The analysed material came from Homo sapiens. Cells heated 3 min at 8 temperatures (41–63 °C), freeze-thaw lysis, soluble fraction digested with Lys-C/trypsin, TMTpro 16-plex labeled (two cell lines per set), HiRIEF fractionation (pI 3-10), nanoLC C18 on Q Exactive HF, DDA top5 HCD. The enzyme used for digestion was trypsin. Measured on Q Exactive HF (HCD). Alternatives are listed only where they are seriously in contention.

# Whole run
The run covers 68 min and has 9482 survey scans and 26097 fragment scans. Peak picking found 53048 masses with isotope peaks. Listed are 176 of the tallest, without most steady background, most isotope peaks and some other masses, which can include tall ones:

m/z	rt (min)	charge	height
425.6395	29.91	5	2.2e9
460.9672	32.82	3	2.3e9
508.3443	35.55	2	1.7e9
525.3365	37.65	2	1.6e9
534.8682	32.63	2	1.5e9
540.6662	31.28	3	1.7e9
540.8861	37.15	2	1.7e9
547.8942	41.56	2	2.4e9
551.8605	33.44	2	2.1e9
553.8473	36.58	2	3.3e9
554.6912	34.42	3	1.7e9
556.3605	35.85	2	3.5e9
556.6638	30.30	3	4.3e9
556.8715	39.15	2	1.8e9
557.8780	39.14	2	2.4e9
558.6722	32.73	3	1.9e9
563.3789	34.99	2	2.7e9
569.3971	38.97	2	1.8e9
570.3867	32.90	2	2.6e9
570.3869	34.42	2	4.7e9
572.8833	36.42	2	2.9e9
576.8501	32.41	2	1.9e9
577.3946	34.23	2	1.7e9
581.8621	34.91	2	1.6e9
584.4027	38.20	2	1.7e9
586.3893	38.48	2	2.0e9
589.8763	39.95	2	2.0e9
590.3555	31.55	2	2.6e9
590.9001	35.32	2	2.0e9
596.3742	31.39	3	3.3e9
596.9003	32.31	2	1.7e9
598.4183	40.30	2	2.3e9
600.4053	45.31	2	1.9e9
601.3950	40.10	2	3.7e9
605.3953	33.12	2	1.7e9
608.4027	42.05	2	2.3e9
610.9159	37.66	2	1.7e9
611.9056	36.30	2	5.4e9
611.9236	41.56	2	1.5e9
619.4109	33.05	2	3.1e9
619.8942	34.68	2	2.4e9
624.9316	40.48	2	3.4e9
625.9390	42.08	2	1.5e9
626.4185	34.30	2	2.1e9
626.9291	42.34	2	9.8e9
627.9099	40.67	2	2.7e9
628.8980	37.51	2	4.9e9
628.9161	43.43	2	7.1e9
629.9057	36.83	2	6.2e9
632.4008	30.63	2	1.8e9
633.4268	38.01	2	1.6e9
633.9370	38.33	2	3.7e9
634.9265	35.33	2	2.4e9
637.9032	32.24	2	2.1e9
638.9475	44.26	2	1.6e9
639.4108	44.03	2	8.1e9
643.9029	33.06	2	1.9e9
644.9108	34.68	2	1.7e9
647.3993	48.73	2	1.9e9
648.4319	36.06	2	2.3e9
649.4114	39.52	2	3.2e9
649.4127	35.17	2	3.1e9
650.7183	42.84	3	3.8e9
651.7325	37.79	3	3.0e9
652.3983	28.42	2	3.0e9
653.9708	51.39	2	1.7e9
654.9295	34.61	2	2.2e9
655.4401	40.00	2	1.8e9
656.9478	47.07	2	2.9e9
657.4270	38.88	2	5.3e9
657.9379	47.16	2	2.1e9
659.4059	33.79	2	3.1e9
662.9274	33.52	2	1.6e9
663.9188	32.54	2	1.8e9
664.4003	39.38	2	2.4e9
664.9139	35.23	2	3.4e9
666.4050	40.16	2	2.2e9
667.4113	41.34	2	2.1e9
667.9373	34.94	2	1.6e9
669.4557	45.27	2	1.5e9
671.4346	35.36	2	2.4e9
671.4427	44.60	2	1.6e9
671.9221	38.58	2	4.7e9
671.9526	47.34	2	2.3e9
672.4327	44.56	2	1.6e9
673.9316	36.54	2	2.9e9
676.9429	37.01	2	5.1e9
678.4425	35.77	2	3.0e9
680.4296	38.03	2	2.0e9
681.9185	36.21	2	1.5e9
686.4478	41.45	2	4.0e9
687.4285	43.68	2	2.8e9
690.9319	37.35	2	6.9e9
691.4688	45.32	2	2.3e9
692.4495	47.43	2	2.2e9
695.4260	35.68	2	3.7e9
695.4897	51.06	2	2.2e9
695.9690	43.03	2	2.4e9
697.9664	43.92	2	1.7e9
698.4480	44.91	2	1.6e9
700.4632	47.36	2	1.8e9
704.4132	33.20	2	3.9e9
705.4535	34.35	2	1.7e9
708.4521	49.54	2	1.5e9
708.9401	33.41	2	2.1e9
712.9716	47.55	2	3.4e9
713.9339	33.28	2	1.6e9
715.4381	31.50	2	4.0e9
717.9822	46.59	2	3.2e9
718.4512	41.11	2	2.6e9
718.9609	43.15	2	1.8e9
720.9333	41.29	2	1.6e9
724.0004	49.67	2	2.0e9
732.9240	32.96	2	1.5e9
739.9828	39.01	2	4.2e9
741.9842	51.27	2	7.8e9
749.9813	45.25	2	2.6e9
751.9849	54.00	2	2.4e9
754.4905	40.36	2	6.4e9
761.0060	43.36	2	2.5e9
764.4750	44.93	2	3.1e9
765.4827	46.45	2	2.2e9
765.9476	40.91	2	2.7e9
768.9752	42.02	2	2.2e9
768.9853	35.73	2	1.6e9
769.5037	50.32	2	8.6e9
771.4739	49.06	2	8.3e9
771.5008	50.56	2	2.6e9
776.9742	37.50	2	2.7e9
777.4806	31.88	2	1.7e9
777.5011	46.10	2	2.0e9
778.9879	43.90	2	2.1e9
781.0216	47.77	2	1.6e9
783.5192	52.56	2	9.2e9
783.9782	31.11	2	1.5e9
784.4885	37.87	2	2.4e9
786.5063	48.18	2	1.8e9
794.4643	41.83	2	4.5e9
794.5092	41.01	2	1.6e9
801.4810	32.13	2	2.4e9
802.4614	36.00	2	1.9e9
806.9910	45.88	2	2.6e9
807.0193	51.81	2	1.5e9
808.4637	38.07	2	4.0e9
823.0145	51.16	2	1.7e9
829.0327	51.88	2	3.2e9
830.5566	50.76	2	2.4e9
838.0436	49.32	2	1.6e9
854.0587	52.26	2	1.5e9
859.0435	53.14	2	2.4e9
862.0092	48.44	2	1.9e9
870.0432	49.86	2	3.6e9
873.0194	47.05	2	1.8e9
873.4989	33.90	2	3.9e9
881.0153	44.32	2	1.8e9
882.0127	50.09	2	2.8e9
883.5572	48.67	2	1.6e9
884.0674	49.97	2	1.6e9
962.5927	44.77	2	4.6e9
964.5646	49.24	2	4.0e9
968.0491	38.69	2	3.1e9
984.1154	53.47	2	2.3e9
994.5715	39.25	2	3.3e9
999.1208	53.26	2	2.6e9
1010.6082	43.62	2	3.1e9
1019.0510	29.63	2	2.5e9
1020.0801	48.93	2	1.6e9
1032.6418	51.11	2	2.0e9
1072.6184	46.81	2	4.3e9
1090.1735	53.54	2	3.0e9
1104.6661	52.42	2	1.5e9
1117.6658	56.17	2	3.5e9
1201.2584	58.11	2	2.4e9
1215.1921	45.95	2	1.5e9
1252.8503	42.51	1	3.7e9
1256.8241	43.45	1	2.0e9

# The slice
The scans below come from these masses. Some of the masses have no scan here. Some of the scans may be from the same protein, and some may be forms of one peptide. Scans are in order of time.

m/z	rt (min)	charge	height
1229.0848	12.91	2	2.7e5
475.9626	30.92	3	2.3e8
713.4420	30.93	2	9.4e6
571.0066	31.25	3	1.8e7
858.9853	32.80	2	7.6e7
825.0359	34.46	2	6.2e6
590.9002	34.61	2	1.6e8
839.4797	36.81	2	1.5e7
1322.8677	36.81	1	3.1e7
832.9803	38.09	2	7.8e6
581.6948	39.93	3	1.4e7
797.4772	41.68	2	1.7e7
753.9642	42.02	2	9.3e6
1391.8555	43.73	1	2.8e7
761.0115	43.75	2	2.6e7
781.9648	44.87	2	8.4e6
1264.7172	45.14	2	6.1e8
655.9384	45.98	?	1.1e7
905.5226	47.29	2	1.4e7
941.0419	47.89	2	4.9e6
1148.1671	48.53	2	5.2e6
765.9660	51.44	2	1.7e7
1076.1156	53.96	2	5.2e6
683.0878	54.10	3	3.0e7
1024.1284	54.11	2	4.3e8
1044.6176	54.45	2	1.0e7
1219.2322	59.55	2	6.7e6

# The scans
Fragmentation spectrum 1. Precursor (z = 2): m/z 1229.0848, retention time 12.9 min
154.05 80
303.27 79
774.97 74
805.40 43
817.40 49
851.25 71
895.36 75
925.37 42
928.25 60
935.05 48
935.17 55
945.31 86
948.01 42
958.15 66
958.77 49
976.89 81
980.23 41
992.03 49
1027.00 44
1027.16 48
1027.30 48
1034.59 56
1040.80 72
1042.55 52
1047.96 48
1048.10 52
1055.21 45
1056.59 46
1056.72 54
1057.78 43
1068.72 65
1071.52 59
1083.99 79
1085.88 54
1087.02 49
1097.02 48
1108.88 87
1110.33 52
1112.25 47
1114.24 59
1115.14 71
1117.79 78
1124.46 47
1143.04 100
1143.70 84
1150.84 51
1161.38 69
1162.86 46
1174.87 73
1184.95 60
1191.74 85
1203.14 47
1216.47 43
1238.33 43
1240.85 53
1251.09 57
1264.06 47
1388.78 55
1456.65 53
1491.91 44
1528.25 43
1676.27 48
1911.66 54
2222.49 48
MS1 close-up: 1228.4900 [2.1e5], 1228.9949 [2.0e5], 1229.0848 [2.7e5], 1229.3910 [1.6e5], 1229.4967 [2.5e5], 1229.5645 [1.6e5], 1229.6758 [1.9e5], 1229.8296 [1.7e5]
Peak identities: no assignments
Ranked matches: no peptide assigned

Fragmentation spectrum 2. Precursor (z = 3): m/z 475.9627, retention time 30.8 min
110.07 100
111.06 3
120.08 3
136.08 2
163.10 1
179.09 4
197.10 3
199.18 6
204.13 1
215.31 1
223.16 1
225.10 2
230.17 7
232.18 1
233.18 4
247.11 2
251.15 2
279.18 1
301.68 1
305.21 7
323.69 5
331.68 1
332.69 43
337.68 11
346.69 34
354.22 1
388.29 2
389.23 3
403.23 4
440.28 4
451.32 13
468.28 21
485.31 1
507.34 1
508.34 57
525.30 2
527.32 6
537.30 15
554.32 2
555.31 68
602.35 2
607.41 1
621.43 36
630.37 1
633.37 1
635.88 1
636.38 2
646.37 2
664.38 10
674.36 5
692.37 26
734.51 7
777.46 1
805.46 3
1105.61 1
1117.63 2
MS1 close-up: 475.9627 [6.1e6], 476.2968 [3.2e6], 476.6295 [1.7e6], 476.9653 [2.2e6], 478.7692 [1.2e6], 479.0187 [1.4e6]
Peak identities: 110.07 = imm. H, 555.31 = b2, 508.34 = y2, 621.43 = y3, 346.69 = b3(2+), 692.37 = b3, 468.28 = b1, 537.30 = b2-18, 451.32 = y1, 337.68 = b3-18(2+), 664.38 = a3, 305.21 = cleaved tag, 734.51 = y4, 527.32 = a2, 674.36 = b3-18, 440.28 = a1, 403.23 = b4(2+), 197.10 = int. SH-28, 805.46 = b4, 136.08 = imm. Y, 251.15 = int. HL, 225.10 = int. SH, 777.46 = a4, 223.16 = int. HL-28
Ranked matches:
1. (+304.21)-YSHLIGK(+304.21), probability 98%
Protein: Sperm-associated antigen 7 (SPAG7, O75391)

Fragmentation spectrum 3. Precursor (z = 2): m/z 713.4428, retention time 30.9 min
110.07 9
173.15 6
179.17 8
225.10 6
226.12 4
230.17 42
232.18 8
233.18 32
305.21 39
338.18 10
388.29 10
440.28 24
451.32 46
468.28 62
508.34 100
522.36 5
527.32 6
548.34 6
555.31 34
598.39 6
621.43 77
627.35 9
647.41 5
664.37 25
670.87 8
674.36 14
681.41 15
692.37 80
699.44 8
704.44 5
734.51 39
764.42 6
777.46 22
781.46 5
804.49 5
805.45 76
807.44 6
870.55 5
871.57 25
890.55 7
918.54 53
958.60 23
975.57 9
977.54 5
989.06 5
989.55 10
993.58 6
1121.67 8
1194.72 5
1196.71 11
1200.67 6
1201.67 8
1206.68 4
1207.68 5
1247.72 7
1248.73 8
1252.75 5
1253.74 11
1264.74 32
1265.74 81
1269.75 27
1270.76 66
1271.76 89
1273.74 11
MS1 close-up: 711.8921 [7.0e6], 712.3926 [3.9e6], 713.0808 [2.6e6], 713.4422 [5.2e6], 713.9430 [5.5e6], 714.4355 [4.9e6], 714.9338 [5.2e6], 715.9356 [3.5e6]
Same neutral mass as scan 2, in a different charge state and at about the same time. Shared peaks include scan 2's b1, b2, b3, b4, y1, y2, y3 and y4.
Peak identities: 508.34 = y2, 692.37 = b3, 621.43 = y3, 805.45 = b4, 468.28 = b1, 918.54 = b5, 451.32 = y1, 734.51 = y4, 305.21 = cleaved tag, 555.31 = b2, 871.57 = y5, 664.37 = a3, 440.28 = a1, 958.60 = y6, 777.46 = a4, 674.36 = b3-18, 338.18 = int. SHL, 110.07 = imm. H, 890.55 = a5, 527.32 = a2, 225.10 = int. SH, 704.44 = prec-18(2+)
Ranked matches:
1. (+304.21)-YSHLIGK(+304.21), probability 99%
Protein: Sperm-associated antigen 7 (SPAG7, O75391)
Apparently also in the isolation window: (+304.21)-TAAVC(+57.02)VAK(+304.21)/2 at m/z 714.43, with 522.36 = y2, 548.34 = b3, 647.41 = b4, 781.46 = y4, 807.44 = b5, 977.54 = b7

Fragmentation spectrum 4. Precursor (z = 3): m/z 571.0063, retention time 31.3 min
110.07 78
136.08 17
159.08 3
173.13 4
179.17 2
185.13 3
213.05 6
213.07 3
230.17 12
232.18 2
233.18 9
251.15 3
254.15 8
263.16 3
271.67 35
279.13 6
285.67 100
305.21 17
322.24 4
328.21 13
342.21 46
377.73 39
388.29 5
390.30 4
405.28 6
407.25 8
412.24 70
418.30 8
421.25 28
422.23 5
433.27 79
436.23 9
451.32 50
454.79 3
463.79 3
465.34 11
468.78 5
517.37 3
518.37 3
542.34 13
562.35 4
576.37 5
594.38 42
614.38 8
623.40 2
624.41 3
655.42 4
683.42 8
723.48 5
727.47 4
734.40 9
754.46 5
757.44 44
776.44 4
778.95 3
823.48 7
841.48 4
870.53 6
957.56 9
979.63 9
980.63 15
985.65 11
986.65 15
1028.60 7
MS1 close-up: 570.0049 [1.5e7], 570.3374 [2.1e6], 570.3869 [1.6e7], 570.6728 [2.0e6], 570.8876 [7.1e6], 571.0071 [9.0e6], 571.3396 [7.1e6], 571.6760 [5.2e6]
Peak identities: 285.67 = b2(2+), 433.27 = b1, 110.07 = imm. H, 412.24 = b5-18(2+), 451.32 = y1, 342.21 = b3(2+), 757.44 = y3, 594.38 = y2, 377.73 = b4(2+), 421.25 = b5(2+), 136.08 = imm. Y, 305.21 = cleaved tag, 542.34 = a2, 957.56 = y5, 683.42 = b3, 823.48 = b5-18, 1028.60 = y6, 870.53 = y4, 405.28 = a1, 468.78 = b6-18(2+), 576.37 = y2-18, 754.46 = b4, 841.48 = b5, 655.42 = a3, 251.15 = int. HL, 159.08 = int. AS, 185.13 = int. LA
Ranked matches:
1. (+304.21)-QHLASIYE(+14.02)K(+304.21), probability 90%
Protein: COP9 signalosome complex subunit 4 (COPS4, Q9BT78)

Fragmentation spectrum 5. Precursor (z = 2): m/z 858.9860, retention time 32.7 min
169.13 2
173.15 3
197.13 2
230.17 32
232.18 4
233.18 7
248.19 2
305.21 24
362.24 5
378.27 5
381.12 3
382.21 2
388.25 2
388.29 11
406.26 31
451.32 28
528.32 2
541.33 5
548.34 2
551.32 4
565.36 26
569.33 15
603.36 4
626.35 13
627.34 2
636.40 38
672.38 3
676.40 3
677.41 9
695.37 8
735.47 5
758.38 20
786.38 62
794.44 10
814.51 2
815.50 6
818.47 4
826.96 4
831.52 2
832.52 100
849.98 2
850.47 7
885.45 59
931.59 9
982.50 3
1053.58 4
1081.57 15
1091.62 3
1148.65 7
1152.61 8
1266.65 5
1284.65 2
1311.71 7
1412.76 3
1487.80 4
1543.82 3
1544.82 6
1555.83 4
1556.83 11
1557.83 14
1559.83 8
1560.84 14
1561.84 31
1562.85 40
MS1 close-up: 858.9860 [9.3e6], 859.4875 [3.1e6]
Peak identities: 832.52 = y5, 786.38 = b4, 885.45 = b5, 636.40 = y3, 406.26 = b1, 451.32 = y1, 565.36 = y2, 305.21 = cleaved tag, 758.38 = a4, 569.33 = b2, 1081.57 = b7, 626.35 = b3, 931.59 = y6, 1152.61 = b8, 850.47 = prec-17(2+), 1148.65 = y8, 1311.71 = y9, 815.50 = y5-17, 378.27 = a1, 541.33 = a2, 1266.65 = b9, 735.47 = y4, 551.32 = b2-18, 1053.58 = a7, 982.50 = b6, 1091.62 = y7, 381.12 = int. YGC(+57.02), 548.34 = y2-17, 849.98 = prec-18(2+), 197.13 = int. VP, 382.21 = int. PVAN, 169.13 = int. VP-28
Ranked matches:
1. (+304.21)-TYGC(+57.02)VPVANK(+304.21), probability 99%
Protein: Sperm-associated antigen 7 (SPAG7, O75391)

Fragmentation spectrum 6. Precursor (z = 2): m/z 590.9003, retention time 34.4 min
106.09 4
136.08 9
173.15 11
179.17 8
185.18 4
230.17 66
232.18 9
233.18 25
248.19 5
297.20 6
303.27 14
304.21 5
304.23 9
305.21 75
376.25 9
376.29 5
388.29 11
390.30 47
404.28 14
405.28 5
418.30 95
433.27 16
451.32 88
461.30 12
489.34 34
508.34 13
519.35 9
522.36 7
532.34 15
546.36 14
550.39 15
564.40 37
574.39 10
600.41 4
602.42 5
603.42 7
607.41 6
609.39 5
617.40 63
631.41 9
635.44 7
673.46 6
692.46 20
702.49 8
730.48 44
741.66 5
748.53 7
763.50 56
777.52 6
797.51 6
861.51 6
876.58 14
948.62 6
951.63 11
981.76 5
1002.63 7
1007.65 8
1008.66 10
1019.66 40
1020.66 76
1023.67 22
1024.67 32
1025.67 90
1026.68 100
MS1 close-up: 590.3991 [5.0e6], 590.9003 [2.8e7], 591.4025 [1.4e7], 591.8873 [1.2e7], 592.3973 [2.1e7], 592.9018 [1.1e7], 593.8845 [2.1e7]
Peak identities: no assignments
Ranked matches: unknown

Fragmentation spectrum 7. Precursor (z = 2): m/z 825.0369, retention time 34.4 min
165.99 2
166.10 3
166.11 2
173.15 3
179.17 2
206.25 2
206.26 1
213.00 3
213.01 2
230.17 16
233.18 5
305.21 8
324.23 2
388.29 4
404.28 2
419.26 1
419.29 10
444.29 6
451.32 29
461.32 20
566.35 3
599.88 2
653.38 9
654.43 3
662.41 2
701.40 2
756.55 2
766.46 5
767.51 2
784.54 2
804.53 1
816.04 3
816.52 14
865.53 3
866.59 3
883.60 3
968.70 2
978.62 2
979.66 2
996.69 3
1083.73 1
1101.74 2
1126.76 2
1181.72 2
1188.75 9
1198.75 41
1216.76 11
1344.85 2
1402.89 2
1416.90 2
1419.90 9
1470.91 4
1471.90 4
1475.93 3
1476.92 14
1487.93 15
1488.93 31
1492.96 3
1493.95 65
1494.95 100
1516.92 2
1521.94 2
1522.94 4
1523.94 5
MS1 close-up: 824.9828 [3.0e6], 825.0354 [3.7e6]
Peak identities: 1198.75 = b8, 451.32 = y1, 461.32 = b1, 816.52 = prec-17(2+), 1188.75 = y8, 653.38 = y3, 305.21 = cleaved tag, 766.46 = y4, 566.35 = y2, 816.04 = prec-18(2+), 996.69 = b6, 883.60 = b5, 654.43 = b3-17, 865.53 = y5, 599.88 = b8(2+), 1181.72 = b8-17, 968.70 = a6, 979.66 = b6-17, 767.51 = b4-17, 784.54 = b4, 324.23 = int. PII, 756.55 = a4, 978.62 = y6, 1083.73 = b7
Ranked matches:
1. (+304.21)-RPIIVISDK(+304.21), probability 99%
Protein: Tumor necrosis factor alpha-induced protein 3 (TNFAIP3, P21580)

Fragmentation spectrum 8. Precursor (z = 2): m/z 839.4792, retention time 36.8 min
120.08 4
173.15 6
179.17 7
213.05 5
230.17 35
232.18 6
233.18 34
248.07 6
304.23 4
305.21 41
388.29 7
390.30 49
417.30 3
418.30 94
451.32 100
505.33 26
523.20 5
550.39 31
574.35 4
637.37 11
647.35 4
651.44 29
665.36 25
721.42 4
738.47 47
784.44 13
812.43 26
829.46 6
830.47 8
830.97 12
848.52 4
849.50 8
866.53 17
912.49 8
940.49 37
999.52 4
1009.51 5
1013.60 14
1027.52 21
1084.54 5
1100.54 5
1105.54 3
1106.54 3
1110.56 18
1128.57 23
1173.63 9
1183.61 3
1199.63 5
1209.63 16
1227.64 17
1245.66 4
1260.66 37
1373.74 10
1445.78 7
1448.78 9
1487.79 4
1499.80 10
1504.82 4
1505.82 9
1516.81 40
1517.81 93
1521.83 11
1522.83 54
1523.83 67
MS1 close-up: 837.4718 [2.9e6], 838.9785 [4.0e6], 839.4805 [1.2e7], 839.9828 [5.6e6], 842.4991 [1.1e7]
Peak identities: 451.32 = y1, 418.30 = b1, 390.30 = a1, 738.47 = y4, 305.21 = cleaved tag, 940.49 = b5, 1260.66 = y8, 550.39 = y2, 651.44 = y3, 505.33 = b2, 812.43 = b4, 665.36 = b3, 1128.57 = b7, 1027.52 = b6, 1110.56 = b7-18, 1227.64 = b8, 866.53 = y5, 1209.63 = b8-18, 1013.60 = y6, 784.44 = a4, 830.97 = prec-17(2+), 637.37 = a3, 1173.63 = y7, 830.47 = prec-18(2+), 849.50 = y5-17, 912.49 = a5, 248.07 = int. SC(+57.02), 523.20 = int. SC(+57.02)FQ, 1009.51 = b6-18, 999.52 = a6, 848.52 = y5-18, 647.35 = b3-18, 120.08 = imm. F
Ranked matches:
1. (+304.21)-ISC(+57.02)FQSTVK(+304.21), probability 99%
Protein: WD repeat-containing protein 41 (WDR41, Q9HAD4)

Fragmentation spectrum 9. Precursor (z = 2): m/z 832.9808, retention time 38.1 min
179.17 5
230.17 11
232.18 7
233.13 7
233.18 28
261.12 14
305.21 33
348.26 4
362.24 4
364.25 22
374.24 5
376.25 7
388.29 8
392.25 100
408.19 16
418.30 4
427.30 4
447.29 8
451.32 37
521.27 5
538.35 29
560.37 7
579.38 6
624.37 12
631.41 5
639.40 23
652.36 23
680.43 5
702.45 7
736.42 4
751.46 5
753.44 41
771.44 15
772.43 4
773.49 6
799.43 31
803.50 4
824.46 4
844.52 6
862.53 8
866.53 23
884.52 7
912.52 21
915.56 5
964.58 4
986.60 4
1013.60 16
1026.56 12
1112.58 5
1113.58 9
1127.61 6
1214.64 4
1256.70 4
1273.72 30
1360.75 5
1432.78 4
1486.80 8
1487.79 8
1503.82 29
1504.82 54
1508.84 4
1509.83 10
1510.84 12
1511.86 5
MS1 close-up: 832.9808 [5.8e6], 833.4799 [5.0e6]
Peak identities: 392.25 = b1, 753.44 = y4, 451.32 = y1, 305.21 = cleaved tag, 799.43 = b4, 1273.72 = y8, 538.35 = y2, 639.40 = y3, 866.53 = y5, 652.36 = b3, 364.25 = a1, 912.52 = b5, 408.19 = int. PYF, 1013.60 = y6, 771.44 = a4, 261.12 = int. PY, 1026.56 = b6, 624.37 = a3, 884.52 = a5, 233.13 = int. PY-28, 1127.61 = b7, 521.27 = int. PYFI, 736.42 = y4-17, 1214.64 = b8, 824.46 = prec-17(2+), 1256.70 = y8-17
Ranked matches:
1. (+304.21)-SPYFINTSK(+304.21), probability 99%
Protein: 60 kDa heat shock protein, mitochondrial (HSPD1, P10809)

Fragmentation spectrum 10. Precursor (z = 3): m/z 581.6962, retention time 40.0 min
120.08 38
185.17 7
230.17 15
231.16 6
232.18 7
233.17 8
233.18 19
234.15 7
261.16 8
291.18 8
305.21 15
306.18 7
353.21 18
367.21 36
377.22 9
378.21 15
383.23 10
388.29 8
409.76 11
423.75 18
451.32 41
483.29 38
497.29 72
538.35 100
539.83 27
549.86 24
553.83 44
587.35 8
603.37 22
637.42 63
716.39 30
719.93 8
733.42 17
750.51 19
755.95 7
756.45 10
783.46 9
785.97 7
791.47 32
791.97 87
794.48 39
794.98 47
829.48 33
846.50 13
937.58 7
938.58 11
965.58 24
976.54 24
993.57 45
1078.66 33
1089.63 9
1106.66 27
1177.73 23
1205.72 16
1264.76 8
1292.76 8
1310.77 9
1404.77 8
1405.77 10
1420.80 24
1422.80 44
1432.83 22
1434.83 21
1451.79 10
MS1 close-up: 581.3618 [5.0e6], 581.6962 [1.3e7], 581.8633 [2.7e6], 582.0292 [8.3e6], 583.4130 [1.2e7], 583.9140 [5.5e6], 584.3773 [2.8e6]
Peak identities: no assignments
Ranked matches: unassigned

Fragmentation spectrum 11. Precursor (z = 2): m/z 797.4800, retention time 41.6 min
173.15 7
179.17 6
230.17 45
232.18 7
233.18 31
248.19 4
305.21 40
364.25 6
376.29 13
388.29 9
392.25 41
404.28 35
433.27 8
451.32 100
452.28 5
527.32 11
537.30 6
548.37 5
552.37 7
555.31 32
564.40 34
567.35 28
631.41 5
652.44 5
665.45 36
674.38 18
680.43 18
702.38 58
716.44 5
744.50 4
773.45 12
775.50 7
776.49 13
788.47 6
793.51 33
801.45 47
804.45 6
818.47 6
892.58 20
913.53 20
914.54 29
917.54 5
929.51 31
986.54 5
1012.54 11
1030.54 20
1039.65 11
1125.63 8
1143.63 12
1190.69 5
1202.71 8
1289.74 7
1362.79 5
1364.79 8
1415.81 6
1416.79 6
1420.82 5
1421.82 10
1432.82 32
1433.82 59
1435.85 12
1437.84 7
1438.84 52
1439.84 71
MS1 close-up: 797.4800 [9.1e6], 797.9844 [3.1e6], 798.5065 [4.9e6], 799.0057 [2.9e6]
Peak identities: 451.32 = y1, 702.38 = b3, 801.45 = b4, 392.25 = b1, 305.21 = cleaved tag, 665.45 = y3, 564.40 = y2, 793.51 = y4, 555.31 = b2, 929.51 = b5, 892.58 = y5, 674.38 = a3, 776.49 = y4-17, 1143.63 = b7, 773.45 = a4, 527.32 = a2, 1039.65 = y6, 1012.54 = b6-18, 1125.63 = b7-18, 1202.71 = y7, 775.50 = y4-18, 788.47 = prec-18(2+), 364.25 = a1, 537.30 = b2-18
Ranked matches:
1. (+304.21)-SYFVQTLK(+304.21), probability 99%
Protein: Intraflagellar transport protein 25 homolog (IFT25, Q9Y547)

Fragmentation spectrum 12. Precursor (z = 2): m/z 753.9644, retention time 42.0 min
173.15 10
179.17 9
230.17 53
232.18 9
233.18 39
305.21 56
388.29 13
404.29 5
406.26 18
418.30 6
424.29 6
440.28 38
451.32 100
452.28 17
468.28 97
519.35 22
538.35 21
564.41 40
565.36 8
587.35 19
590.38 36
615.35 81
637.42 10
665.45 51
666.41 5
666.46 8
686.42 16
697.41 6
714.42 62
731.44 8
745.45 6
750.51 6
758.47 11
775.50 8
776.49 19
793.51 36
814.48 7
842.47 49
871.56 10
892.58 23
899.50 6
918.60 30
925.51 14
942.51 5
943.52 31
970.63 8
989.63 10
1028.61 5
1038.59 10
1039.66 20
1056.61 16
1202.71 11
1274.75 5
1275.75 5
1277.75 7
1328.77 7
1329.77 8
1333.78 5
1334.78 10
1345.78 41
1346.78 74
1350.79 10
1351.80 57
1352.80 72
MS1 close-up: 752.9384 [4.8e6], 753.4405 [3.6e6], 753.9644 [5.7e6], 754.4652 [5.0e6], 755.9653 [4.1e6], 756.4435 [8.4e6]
Relative to scan 11, this peptide measures about 87.03 Da lighter. The peaks in common include that scan's y1, y2, y3, y4, y5 and y6. Shifted by that mass: that scan's b2 to 468.28 (b1 here), b3 to 615.35 (b2 here), b4 to 714.42 (b3 here), b5 to 842.47 (b4 here), b7 to 1056.61 (b6 here).
Peak identities: 451.32 = y1, 468.28 = b1, 615.35 = b2, 714.42 = b3, 305.21 = cleaved tag, 665.45 = y3, 842.47 = b4, 564.41 = y2, 440.28 = a1, 793.51 = y4, 943.52 = b5, 892.58 = y5, 1039.66 = y6, 776.49 = y4-17, 587.35 = a2, 686.42 = a3, 1056.61 = b6, 925.51 = b5-18, 1038.59 = b6-18, 775.50 = y4-18, 814.48 = a4, 745.45 = prec-17(2+), 1028.61 = a6
Ranked matches:
1. (+304.21)-YFVQTLK(+304.21), probability 99%
Protein: Intraflagellar transport protein 25 homolog (IFT25, Q9Y547)

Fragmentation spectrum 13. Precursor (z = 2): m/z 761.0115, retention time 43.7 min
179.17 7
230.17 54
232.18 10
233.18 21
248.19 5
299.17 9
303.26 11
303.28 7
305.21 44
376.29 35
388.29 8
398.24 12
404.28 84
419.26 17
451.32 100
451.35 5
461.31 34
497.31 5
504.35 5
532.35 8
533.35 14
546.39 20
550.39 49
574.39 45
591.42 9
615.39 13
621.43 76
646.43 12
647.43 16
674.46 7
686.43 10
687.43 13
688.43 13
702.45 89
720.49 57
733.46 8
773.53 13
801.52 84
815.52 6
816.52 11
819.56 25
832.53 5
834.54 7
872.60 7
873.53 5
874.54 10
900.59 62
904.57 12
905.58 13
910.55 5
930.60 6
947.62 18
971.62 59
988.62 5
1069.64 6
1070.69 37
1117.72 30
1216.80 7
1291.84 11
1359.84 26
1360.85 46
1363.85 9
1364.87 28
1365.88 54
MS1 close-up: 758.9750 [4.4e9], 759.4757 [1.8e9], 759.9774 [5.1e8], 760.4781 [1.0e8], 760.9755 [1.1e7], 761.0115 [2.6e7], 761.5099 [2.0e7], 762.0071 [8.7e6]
Peak identities: 451.32 = y1, 702.45 = b4, 404.28 = b1, 801.52 = b5, 621.43 = y3, 900.59 = b6, 971.62 = b7, 720.49 = y4, 550.39 = y2, 574.39 = b3, 305.21 = cleaved tag, 1070.69 = b8, 376.29 = a1, 461.31 = b2, 1117.72 = y8, 819.56 = y5, 546.39 = a3, 947.62 = y6, 773.53 = a5, 398.24 = int. GLQV, 299.17 = int. GLQ, 872.60 = a6, 674.46 = a4, 930.60 = y6-17
Ranked matches:
1. (+304.21)-VGLQVVAVK(+304.21), probability 90%
Protein: 60 kDa heat shock protein, mitochondrial (HSPD1, P10809)

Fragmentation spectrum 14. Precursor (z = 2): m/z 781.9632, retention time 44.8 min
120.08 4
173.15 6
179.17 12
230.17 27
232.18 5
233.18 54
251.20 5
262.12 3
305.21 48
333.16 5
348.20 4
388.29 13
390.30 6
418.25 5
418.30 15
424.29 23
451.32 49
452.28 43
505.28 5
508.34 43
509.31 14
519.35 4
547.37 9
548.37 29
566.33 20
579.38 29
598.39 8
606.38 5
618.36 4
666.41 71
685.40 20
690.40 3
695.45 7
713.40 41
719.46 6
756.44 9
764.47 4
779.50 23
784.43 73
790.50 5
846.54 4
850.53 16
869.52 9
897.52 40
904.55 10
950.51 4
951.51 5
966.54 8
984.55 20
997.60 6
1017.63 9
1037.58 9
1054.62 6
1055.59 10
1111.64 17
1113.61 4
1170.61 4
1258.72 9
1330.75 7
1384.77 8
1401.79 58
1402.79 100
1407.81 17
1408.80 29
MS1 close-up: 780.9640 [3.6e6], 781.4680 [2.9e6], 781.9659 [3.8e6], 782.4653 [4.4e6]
Peak identities: 784.43 = b5, 666.41 = y4, 451.32 = y1, 305.21 = cleaved tag, 508.34 = y2, 452.28 = b1, 713.40 = b4, 897.52 = b6, 579.38 = y3, 424.29 = a1, 779.50 = y5, 685.40 = a4, 984.55 = b7, 566.33 = b3, 1111.64 = y9, 850.53 = y6, 509.31 = b2, 1055.59 = b8, 869.52 = a6, 756.44 = a5, 1037.58 = b8-18, 966.54 = b7-18, 1054.62 = y8, 997.60 = y7, 333.16 = int. GGFA, 120.08 = imm. F, 262.12 = int. GGF
Ranked matches:
1. (+304.21)-FGGFAISAGK(+304.21), probability 99%
Protein: ATP-dependent RNA helicase DDX42 (DDX42, Q86XP3)

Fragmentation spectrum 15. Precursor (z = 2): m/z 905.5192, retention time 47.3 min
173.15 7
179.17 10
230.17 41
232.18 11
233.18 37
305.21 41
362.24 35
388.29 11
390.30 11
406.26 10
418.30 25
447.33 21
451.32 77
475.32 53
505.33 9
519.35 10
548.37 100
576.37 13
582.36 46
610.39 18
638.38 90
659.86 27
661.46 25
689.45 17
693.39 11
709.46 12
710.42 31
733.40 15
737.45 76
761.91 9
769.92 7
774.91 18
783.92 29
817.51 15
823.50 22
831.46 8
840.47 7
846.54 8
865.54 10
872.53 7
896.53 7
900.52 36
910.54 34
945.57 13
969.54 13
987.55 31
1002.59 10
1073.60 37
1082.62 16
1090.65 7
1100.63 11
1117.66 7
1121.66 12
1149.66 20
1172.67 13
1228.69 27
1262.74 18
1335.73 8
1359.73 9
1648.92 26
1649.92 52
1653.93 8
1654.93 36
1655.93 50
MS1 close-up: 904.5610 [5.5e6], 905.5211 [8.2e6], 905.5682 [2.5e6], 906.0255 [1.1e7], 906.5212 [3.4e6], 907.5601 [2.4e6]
Peak identities: 638.38 = b3, 451.32 = y1, 737.45 = b4, 475.32 = b2, 582.36 = y2, 305.21 = cleaved tag, 1073.60 = y6, 900.52 = b5, 362.24 = b1, 910.54 = y5, 987.55 = b6, 710.42 = y3, 1228.69 = b8, 659.86 = y8-17(2+), 823.50 = y4, 447.33 = a2, 610.39 = a3, 1082.62 = b7-18, 1172.67 = y7, 969.54 = b6-18, 709.46 = a4, 693.39 = y3-17, 1100.63 = b7, 1359.73 = b9, 1335.73 = y8, 872.53 = a5, 896.53 = prec-18(2+)
Ranked matches:
1. (+304.21)-GLYVYSLQMK(+304.21), probability 90%
Protein: WD repeat-containing protein 41 (WDR41, Q9HAD4)

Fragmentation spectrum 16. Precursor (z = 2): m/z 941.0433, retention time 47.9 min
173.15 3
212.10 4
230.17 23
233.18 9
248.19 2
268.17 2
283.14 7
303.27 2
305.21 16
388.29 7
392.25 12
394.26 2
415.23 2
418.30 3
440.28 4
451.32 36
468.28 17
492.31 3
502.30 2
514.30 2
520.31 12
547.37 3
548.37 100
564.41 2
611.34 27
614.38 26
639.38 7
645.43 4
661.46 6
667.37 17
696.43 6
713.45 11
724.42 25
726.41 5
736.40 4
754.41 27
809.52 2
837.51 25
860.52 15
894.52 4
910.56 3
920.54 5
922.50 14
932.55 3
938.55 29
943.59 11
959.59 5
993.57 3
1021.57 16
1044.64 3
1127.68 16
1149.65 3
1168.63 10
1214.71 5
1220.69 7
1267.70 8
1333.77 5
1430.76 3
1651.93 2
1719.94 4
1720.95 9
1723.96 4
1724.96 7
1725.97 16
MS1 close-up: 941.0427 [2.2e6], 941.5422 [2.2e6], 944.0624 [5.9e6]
Peak identities: 451.32 = y1, 754.41 = b4, 614.38 = y2, 667.37 = b3, 1127.68 = y7, 1021.57 = b7, 305.21 = cleaved tag, 860.52 = y4, 922.50 = b6, 392.25 = b1, 520.31 = b2, 713.45 = y3, 1168.63 = b8, 1267.70 = b9, 639.38 = a3, 696.43 = y3-17, 726.41 = a4, 1214.71 = y8, 959.59 = y5, 736.40 = b4-18, 1430.76 = b10, 492.31 = a2, 993.57 = a7, 268.17 = int. PAV, 502.30 = b2-18, 514.30 = int. PAVFV, 415.23 = int. PAVF
Ranked matches:
1. (+304.21)-SQFSPAVFVYK(+304.21), probability 99%
Protein: Butyrophilin subfamily 2 member A1 (BTN2A1, Q7KYR7) (or a close relative)

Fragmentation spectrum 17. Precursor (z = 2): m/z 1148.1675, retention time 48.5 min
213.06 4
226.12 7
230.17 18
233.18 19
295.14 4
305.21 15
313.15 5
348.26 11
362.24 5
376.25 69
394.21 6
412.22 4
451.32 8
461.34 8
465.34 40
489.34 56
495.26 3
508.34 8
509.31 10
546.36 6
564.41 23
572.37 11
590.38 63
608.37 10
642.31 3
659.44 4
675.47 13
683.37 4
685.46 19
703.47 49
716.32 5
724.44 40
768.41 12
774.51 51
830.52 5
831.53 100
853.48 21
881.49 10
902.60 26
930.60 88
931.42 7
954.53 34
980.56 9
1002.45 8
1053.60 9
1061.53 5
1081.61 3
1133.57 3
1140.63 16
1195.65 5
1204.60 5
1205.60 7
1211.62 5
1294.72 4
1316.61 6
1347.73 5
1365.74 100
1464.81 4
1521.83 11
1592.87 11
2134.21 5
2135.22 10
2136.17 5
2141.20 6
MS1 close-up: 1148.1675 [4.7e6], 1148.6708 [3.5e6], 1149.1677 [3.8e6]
Peak identities: 1365.74 = y9, 831.53 = b6, 930.60 = b7, 376.25 = b1, 590.38 = b3, 489.34 = b2, 774.51 = b5, 703.47 = b4, 724.44 = y3, 954.53 = y5, 902.60 = a7, 853.48 = y4, 685.46 = b4-18, 1140.63 = y7, 305.21 = cleaved tag, 675.47 = a4, 348.26 = a1, 572.37 = b3-18, 1521.83 = y11, 1592.87 = y12, 1053.60 = y6, 451.32 = y1, 461.34 = a2, 226.12 = int. PQ, 1347.73 = y9-18, 313.15 = int. PQS, 1464.81 = y10, 412.22 = int. VPQS, 683.37 = y9(2+), 295.14 = int. PQS-18, 642.31 = int. PQSVTE
Ranked matches:
1. (+304.21)-AITIAGVPQSVTEC(+71.04)VK(+304.21), probability 75%
Protein: Poly(rC)-binding protein 1 (PCBP1, Q15365), if the peptide is right

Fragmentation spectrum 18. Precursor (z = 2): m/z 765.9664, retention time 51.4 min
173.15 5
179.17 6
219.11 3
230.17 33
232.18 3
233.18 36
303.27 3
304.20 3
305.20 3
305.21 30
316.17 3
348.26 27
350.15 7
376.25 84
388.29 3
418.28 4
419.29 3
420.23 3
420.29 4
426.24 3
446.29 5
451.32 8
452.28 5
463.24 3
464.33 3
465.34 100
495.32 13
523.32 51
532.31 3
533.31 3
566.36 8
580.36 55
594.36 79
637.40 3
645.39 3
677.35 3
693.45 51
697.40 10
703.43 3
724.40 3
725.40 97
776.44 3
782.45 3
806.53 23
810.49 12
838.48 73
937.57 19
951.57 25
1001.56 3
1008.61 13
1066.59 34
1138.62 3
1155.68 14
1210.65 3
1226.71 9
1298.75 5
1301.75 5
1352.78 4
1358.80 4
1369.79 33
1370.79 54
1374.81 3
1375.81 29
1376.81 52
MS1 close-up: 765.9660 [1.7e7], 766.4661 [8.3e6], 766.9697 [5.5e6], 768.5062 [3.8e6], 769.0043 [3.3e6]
Peak identities: no assignments
Ranked matches: no confident match

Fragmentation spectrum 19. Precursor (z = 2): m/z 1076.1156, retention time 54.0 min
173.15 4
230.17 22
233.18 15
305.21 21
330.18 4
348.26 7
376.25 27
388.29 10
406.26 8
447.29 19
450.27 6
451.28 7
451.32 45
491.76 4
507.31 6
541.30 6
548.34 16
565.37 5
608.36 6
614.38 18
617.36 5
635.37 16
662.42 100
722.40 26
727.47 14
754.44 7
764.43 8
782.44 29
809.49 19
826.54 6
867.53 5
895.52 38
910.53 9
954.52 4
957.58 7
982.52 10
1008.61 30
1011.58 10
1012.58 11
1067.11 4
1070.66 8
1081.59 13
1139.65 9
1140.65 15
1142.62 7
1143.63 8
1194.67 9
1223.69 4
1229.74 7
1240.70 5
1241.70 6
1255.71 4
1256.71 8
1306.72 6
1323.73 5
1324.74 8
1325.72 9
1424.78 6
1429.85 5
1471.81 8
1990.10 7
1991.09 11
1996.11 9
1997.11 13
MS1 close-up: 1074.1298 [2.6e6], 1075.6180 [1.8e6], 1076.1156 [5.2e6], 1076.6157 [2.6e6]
Peak identities: 451.32 = y1, 722.40 = b4, 305.21 = cleaved tag, 614.38 = y2, 727.47 = y3, 1081.59 = b7, 982.52 = b6, 1194.67 = b8, 1325.72 = b9, 406.26 = b1, 1070.66 = y6, 957.58 = y5, 608.36 = b3, 826.54 = y4, 1424.78 = b10, 507.31 = b2, 1429.85 = y9, 1067.11 = prec-18(2+), 954.52 = a6
Ranked matches:
1. (+304.21)-TTTNPYVLMVLYK(+304.21), probability 90%
Protein: Lymphocyte cytosolic protein 2 (LCP2, Q13094)

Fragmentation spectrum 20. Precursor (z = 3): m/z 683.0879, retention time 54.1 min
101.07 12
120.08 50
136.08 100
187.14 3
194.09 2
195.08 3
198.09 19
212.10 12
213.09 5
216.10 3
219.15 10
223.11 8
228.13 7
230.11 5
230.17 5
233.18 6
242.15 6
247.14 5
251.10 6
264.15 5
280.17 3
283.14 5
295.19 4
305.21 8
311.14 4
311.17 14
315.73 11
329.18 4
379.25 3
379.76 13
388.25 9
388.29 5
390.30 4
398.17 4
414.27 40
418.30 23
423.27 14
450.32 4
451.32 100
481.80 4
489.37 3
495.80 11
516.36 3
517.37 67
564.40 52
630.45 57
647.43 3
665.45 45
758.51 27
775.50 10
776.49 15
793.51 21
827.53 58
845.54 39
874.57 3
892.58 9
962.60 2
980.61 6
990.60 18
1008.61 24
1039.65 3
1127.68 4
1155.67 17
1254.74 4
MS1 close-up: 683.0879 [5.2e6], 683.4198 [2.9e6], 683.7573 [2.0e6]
Compared with scan 11, this peptide measures about 453.30 Da heavier. Shared peaks include scan 11's y1, y2, y3, y4, y5 and y6. Moved by the same mass: scan 11's b1 to 845.54 (b5 here), b2 to 1008.61 (b6 here), b3 to 1155.67 (b7 here), b4 to 1254.74 (b8 here).
Peak identities: 136.08 = imm. Y, 451.32 = y1, 517.37 = b2, 827.53 = b5-18, 630.45 = b3, 564.40 = y2, 120.08 = imm. F, 665.45 = y3, 845.54 = b5, 758.51 = b4, 1008.61 = b6, 418.30 = b1, 793.51 = y4, 198.09 = int. QS-18, 990.60 = b6-18, 1155.67 = b7, 776.49 = y4-17, 311.17 = int. IQS-18, 101.07 = imm. Q, 212.10 = int. QT-18, 219.15 = int. FV-28, 775.50 = y4-18, 388.25 = y4-18(2+), 892.58 = y5, 305.21 = cleaved tag, 223.11 = int. SY-28, 228.13 = int. VQ, 980.61 = a6, 242.15 = int. IQ, 251.10 = int. SY, 247.14 = int. FV, 283.14 = int. YF-28, 230.11 = int. QT, 1254.74 = b8, 1127.68 = a7, 329.18 = int. IQS, 390.30 = a1, 311.14 = int. YF, 398.17 = int. SYF, 874.57 = y5-18, 1039.65 = y6, 216.10 = int. QS, 489.37 = a2
Ranked matches:
1. (+304.21)-LVIQSYFVQTLK(+304.21), probability 99%
Protein: Intraflagellar transport protein 25 homolog (IFT25, Q9Y547)

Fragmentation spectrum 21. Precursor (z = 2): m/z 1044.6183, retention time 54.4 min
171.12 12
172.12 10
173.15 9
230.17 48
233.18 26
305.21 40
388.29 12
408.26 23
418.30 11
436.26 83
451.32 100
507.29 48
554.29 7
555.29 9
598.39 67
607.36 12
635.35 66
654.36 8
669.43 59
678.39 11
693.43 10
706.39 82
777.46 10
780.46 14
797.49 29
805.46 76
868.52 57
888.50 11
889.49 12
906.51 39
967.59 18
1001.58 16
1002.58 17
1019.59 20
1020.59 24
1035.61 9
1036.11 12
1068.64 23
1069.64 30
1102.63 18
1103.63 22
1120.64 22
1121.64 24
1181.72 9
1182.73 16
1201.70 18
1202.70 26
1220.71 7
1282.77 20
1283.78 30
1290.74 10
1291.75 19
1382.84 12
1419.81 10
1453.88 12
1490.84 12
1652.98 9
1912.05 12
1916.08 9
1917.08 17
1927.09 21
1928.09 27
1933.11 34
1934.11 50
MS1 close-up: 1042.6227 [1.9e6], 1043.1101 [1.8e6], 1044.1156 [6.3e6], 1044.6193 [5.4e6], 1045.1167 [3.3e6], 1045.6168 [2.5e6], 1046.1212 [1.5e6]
Peak identities: 451.32 = y1, 436.26 = b1, 706.39 = b4, 805.46 = b5, 598.39 = y2, 635.35 = b3, 669.43 = y3, 868.52 = y5, 507.29 = b2, 305.21 = cleaved tag, 906.51 = b6, 1069.64 = y7 iso1, 1283.78 = y9 iso1, 797.49 = y4, 1202.70 = b9-18 iso1, 1121.64 = b8 iso1, 1020.59 = b7 iso1, 1068.64 = y7, 408.26 = a1, 1103.63 = b8-18 iso1, 1120.64 = b8, 1282.77 = y9, 1019.59 = b7, 1291.75 = b10 iso1, 967.59 = y6, 1102.63 = b8-18, 1201.70 = b9-18, 1002.58 = b7-18 iso1, 1001.58 = b7-18, 1182.73 = y8 iso1, 780.46 = y4-17, 607.36 = a3, 1036.11 = prec-17(2+) iso1, 889.49 = b6-18 iso1, 888.50 = b6-18, 678.39 = a4, 777.46 = a5, 1290.74 = b10, 1181.72 = y8, 1035.61 = prec-17(2+)
Ranked matches:
1. (+304.21)-MAQAVTLTVAQAFK(+304.21) at M+1, probability 99%
Protein: Low density lipoprotein receptor adapter protein 1 (LDLRAP1, Q5SW96)

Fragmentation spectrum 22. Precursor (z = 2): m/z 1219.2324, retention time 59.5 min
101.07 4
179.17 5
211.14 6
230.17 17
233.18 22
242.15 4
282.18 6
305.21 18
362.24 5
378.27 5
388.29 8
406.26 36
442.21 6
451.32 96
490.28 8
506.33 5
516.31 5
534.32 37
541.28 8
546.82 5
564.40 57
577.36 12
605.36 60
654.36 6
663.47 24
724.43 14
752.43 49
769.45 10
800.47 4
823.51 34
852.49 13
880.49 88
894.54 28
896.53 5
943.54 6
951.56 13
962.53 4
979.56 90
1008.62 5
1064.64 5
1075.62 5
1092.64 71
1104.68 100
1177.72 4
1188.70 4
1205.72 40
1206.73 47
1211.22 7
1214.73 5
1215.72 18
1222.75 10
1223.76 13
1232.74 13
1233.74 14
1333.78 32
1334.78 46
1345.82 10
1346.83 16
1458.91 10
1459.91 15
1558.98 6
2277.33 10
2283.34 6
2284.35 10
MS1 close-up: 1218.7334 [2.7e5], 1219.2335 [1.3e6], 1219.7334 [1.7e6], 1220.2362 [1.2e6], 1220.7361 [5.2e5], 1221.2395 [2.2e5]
Peak identities: 1104.68 = y7, 451.32 = y1, 979.56 = b6, 880.49 = b5, 1092.64 = b7, 605.36 = b3, 564.40 = y2, 752.43 = b4, 1206.73 = b8 iso1, 1334.78 = b9 iso1, 1205.72 = b8, 534.32 = b2, 406.26 = b1, 823.51 = y4, 1333.78 = b9, 894.54 = y5, 663.47 = y3, 1215.72 = y8-17, 305.21 = cleaved tag, 1346.83 = y9 iso1, 1459.91 = y10 iso1, 1233.74 = y8 iso1, 724.43 = a4, 852.49 = a5, 1232.74 = y8, 951.56 = a6, 577.36 = a3, 1345.82 = y9, 1458.91 = y10, 541.28 = int. PLAC(+57.02)V, 282.18 = int. PLA, 654.36 = int. PLAC(+57.02)VL, 442.21 = int. PLAC(+57.02), 211.14 = int. PL, 506.33 = a2, 378.27 = a1, 1075.62 = b7-17, 1064.64 = a7, 516.31 = b2-18, 962.53 = b6-17, 242.15 = int. LQ, 1177.72 = a8, 101.07 = imm. Q, 1188.70 = b8-17
Ranked matches:
1. (+304.21)-TQAFQVLLQPLAC(+57.02)VLK(+304.21), probability 99%
Protein: Integrator complex assembly factor BRAT1 (BRAT1, Q6PJG6)

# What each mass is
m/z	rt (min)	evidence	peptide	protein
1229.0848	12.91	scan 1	unknown	-
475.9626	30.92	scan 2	(+304.21)-YSHLIGK(+304.21)	SPAG7
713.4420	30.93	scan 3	(+304.21)-YSHLIGK(+304.21)	SPAG7
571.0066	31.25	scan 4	(+304.21)-QHLASIYE(+14.02)K(+304.21)	COPS4
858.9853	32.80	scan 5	(+304.21)-TYGC(+57.02)VPVANK(+304.21)	SPAG7
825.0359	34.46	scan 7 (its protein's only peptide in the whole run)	(+304.21)-RPIIVISDK(+304.21)	TNFAIP3 (rests on one peptide)
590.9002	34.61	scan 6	unknown	-
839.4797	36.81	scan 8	(+304.21)-ISC(+57.02)FQSTVK(+304.21)	WDR41
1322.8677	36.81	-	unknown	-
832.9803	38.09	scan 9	(+304.21)-SPYFINTSK(+304.21)	HSPD1
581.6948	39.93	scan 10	unknown	-
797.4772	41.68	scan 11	(+304.21)-SYFVQTLK(+304.21)	IFT25
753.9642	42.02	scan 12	(+304.21)-YFVQTLK(+304.21)	IFT25
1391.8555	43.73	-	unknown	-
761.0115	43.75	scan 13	(+304.21)-VGLQVVAVK(+304.21)	HSPD1
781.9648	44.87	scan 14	(+304.21)-FGGFAISAGK(+304.21)	DDX42
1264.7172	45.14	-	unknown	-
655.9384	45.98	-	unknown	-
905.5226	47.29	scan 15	(+304.21)-GLYVYSLQMK(+304.21)	WDR41
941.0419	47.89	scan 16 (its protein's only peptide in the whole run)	(+304.21)-SQFSPAVFVYK(+304.21)	BTN2A1 (or a close relative) (rests on one peptide)
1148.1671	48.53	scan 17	(+304.21)-AITIAGVPQSVTEC(+71.04)VK(+304.21) (uncertain)	PCBP1, if the peptide is right
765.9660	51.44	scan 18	unknown	-
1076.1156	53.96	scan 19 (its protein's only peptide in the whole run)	(+304.21)-TTTNPYVLMVLYK(+304.21)	LCP2 (rests on one peptide)
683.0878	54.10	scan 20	(+304.21)-LVIQSYFVQTLK(+304.21)	IFT25
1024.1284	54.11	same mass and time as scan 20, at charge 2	(+304.21)-LVIQSYFVQTLK(+304.21)	IFT25
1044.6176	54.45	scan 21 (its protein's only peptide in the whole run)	(+304.21)-MAQAVTLTVAQAFK(+304.21) at M+1	LDLRAP1 (rests on one peptide)
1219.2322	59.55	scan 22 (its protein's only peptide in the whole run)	(+304.21)-TQAFQVLLQPLAC(+57.02)VLK(+304.21)	BRAT1 (rests on one peptide)

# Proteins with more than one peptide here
- Scans 2, 3 and 5: 2 peptides of Sperm-associated antigen 7 (SPAG7, O75391). These scans cover residues 167-173 and 188-197 of its 227 residues.
- Scans 8 and 15: 2 peptides of WD repeat-containing protein 41 (WDR41, Q9HAD4). These scans cover residues 129-137 and 303-312 of its 459 residues.
- Scans 9 and 13: 2 peptides of 60 kDa heat shock protein, mitochondrial (HSPD1, P10809). These scans cover residues 225-233 and 293-301 of its 573 residues.
- Scans 11, 12 and 20: 3 peptides of Intraflagellar transport protein 25 homolog (IFT25, Q9Y547). These scans cover residues 62-73 of its 144 residues.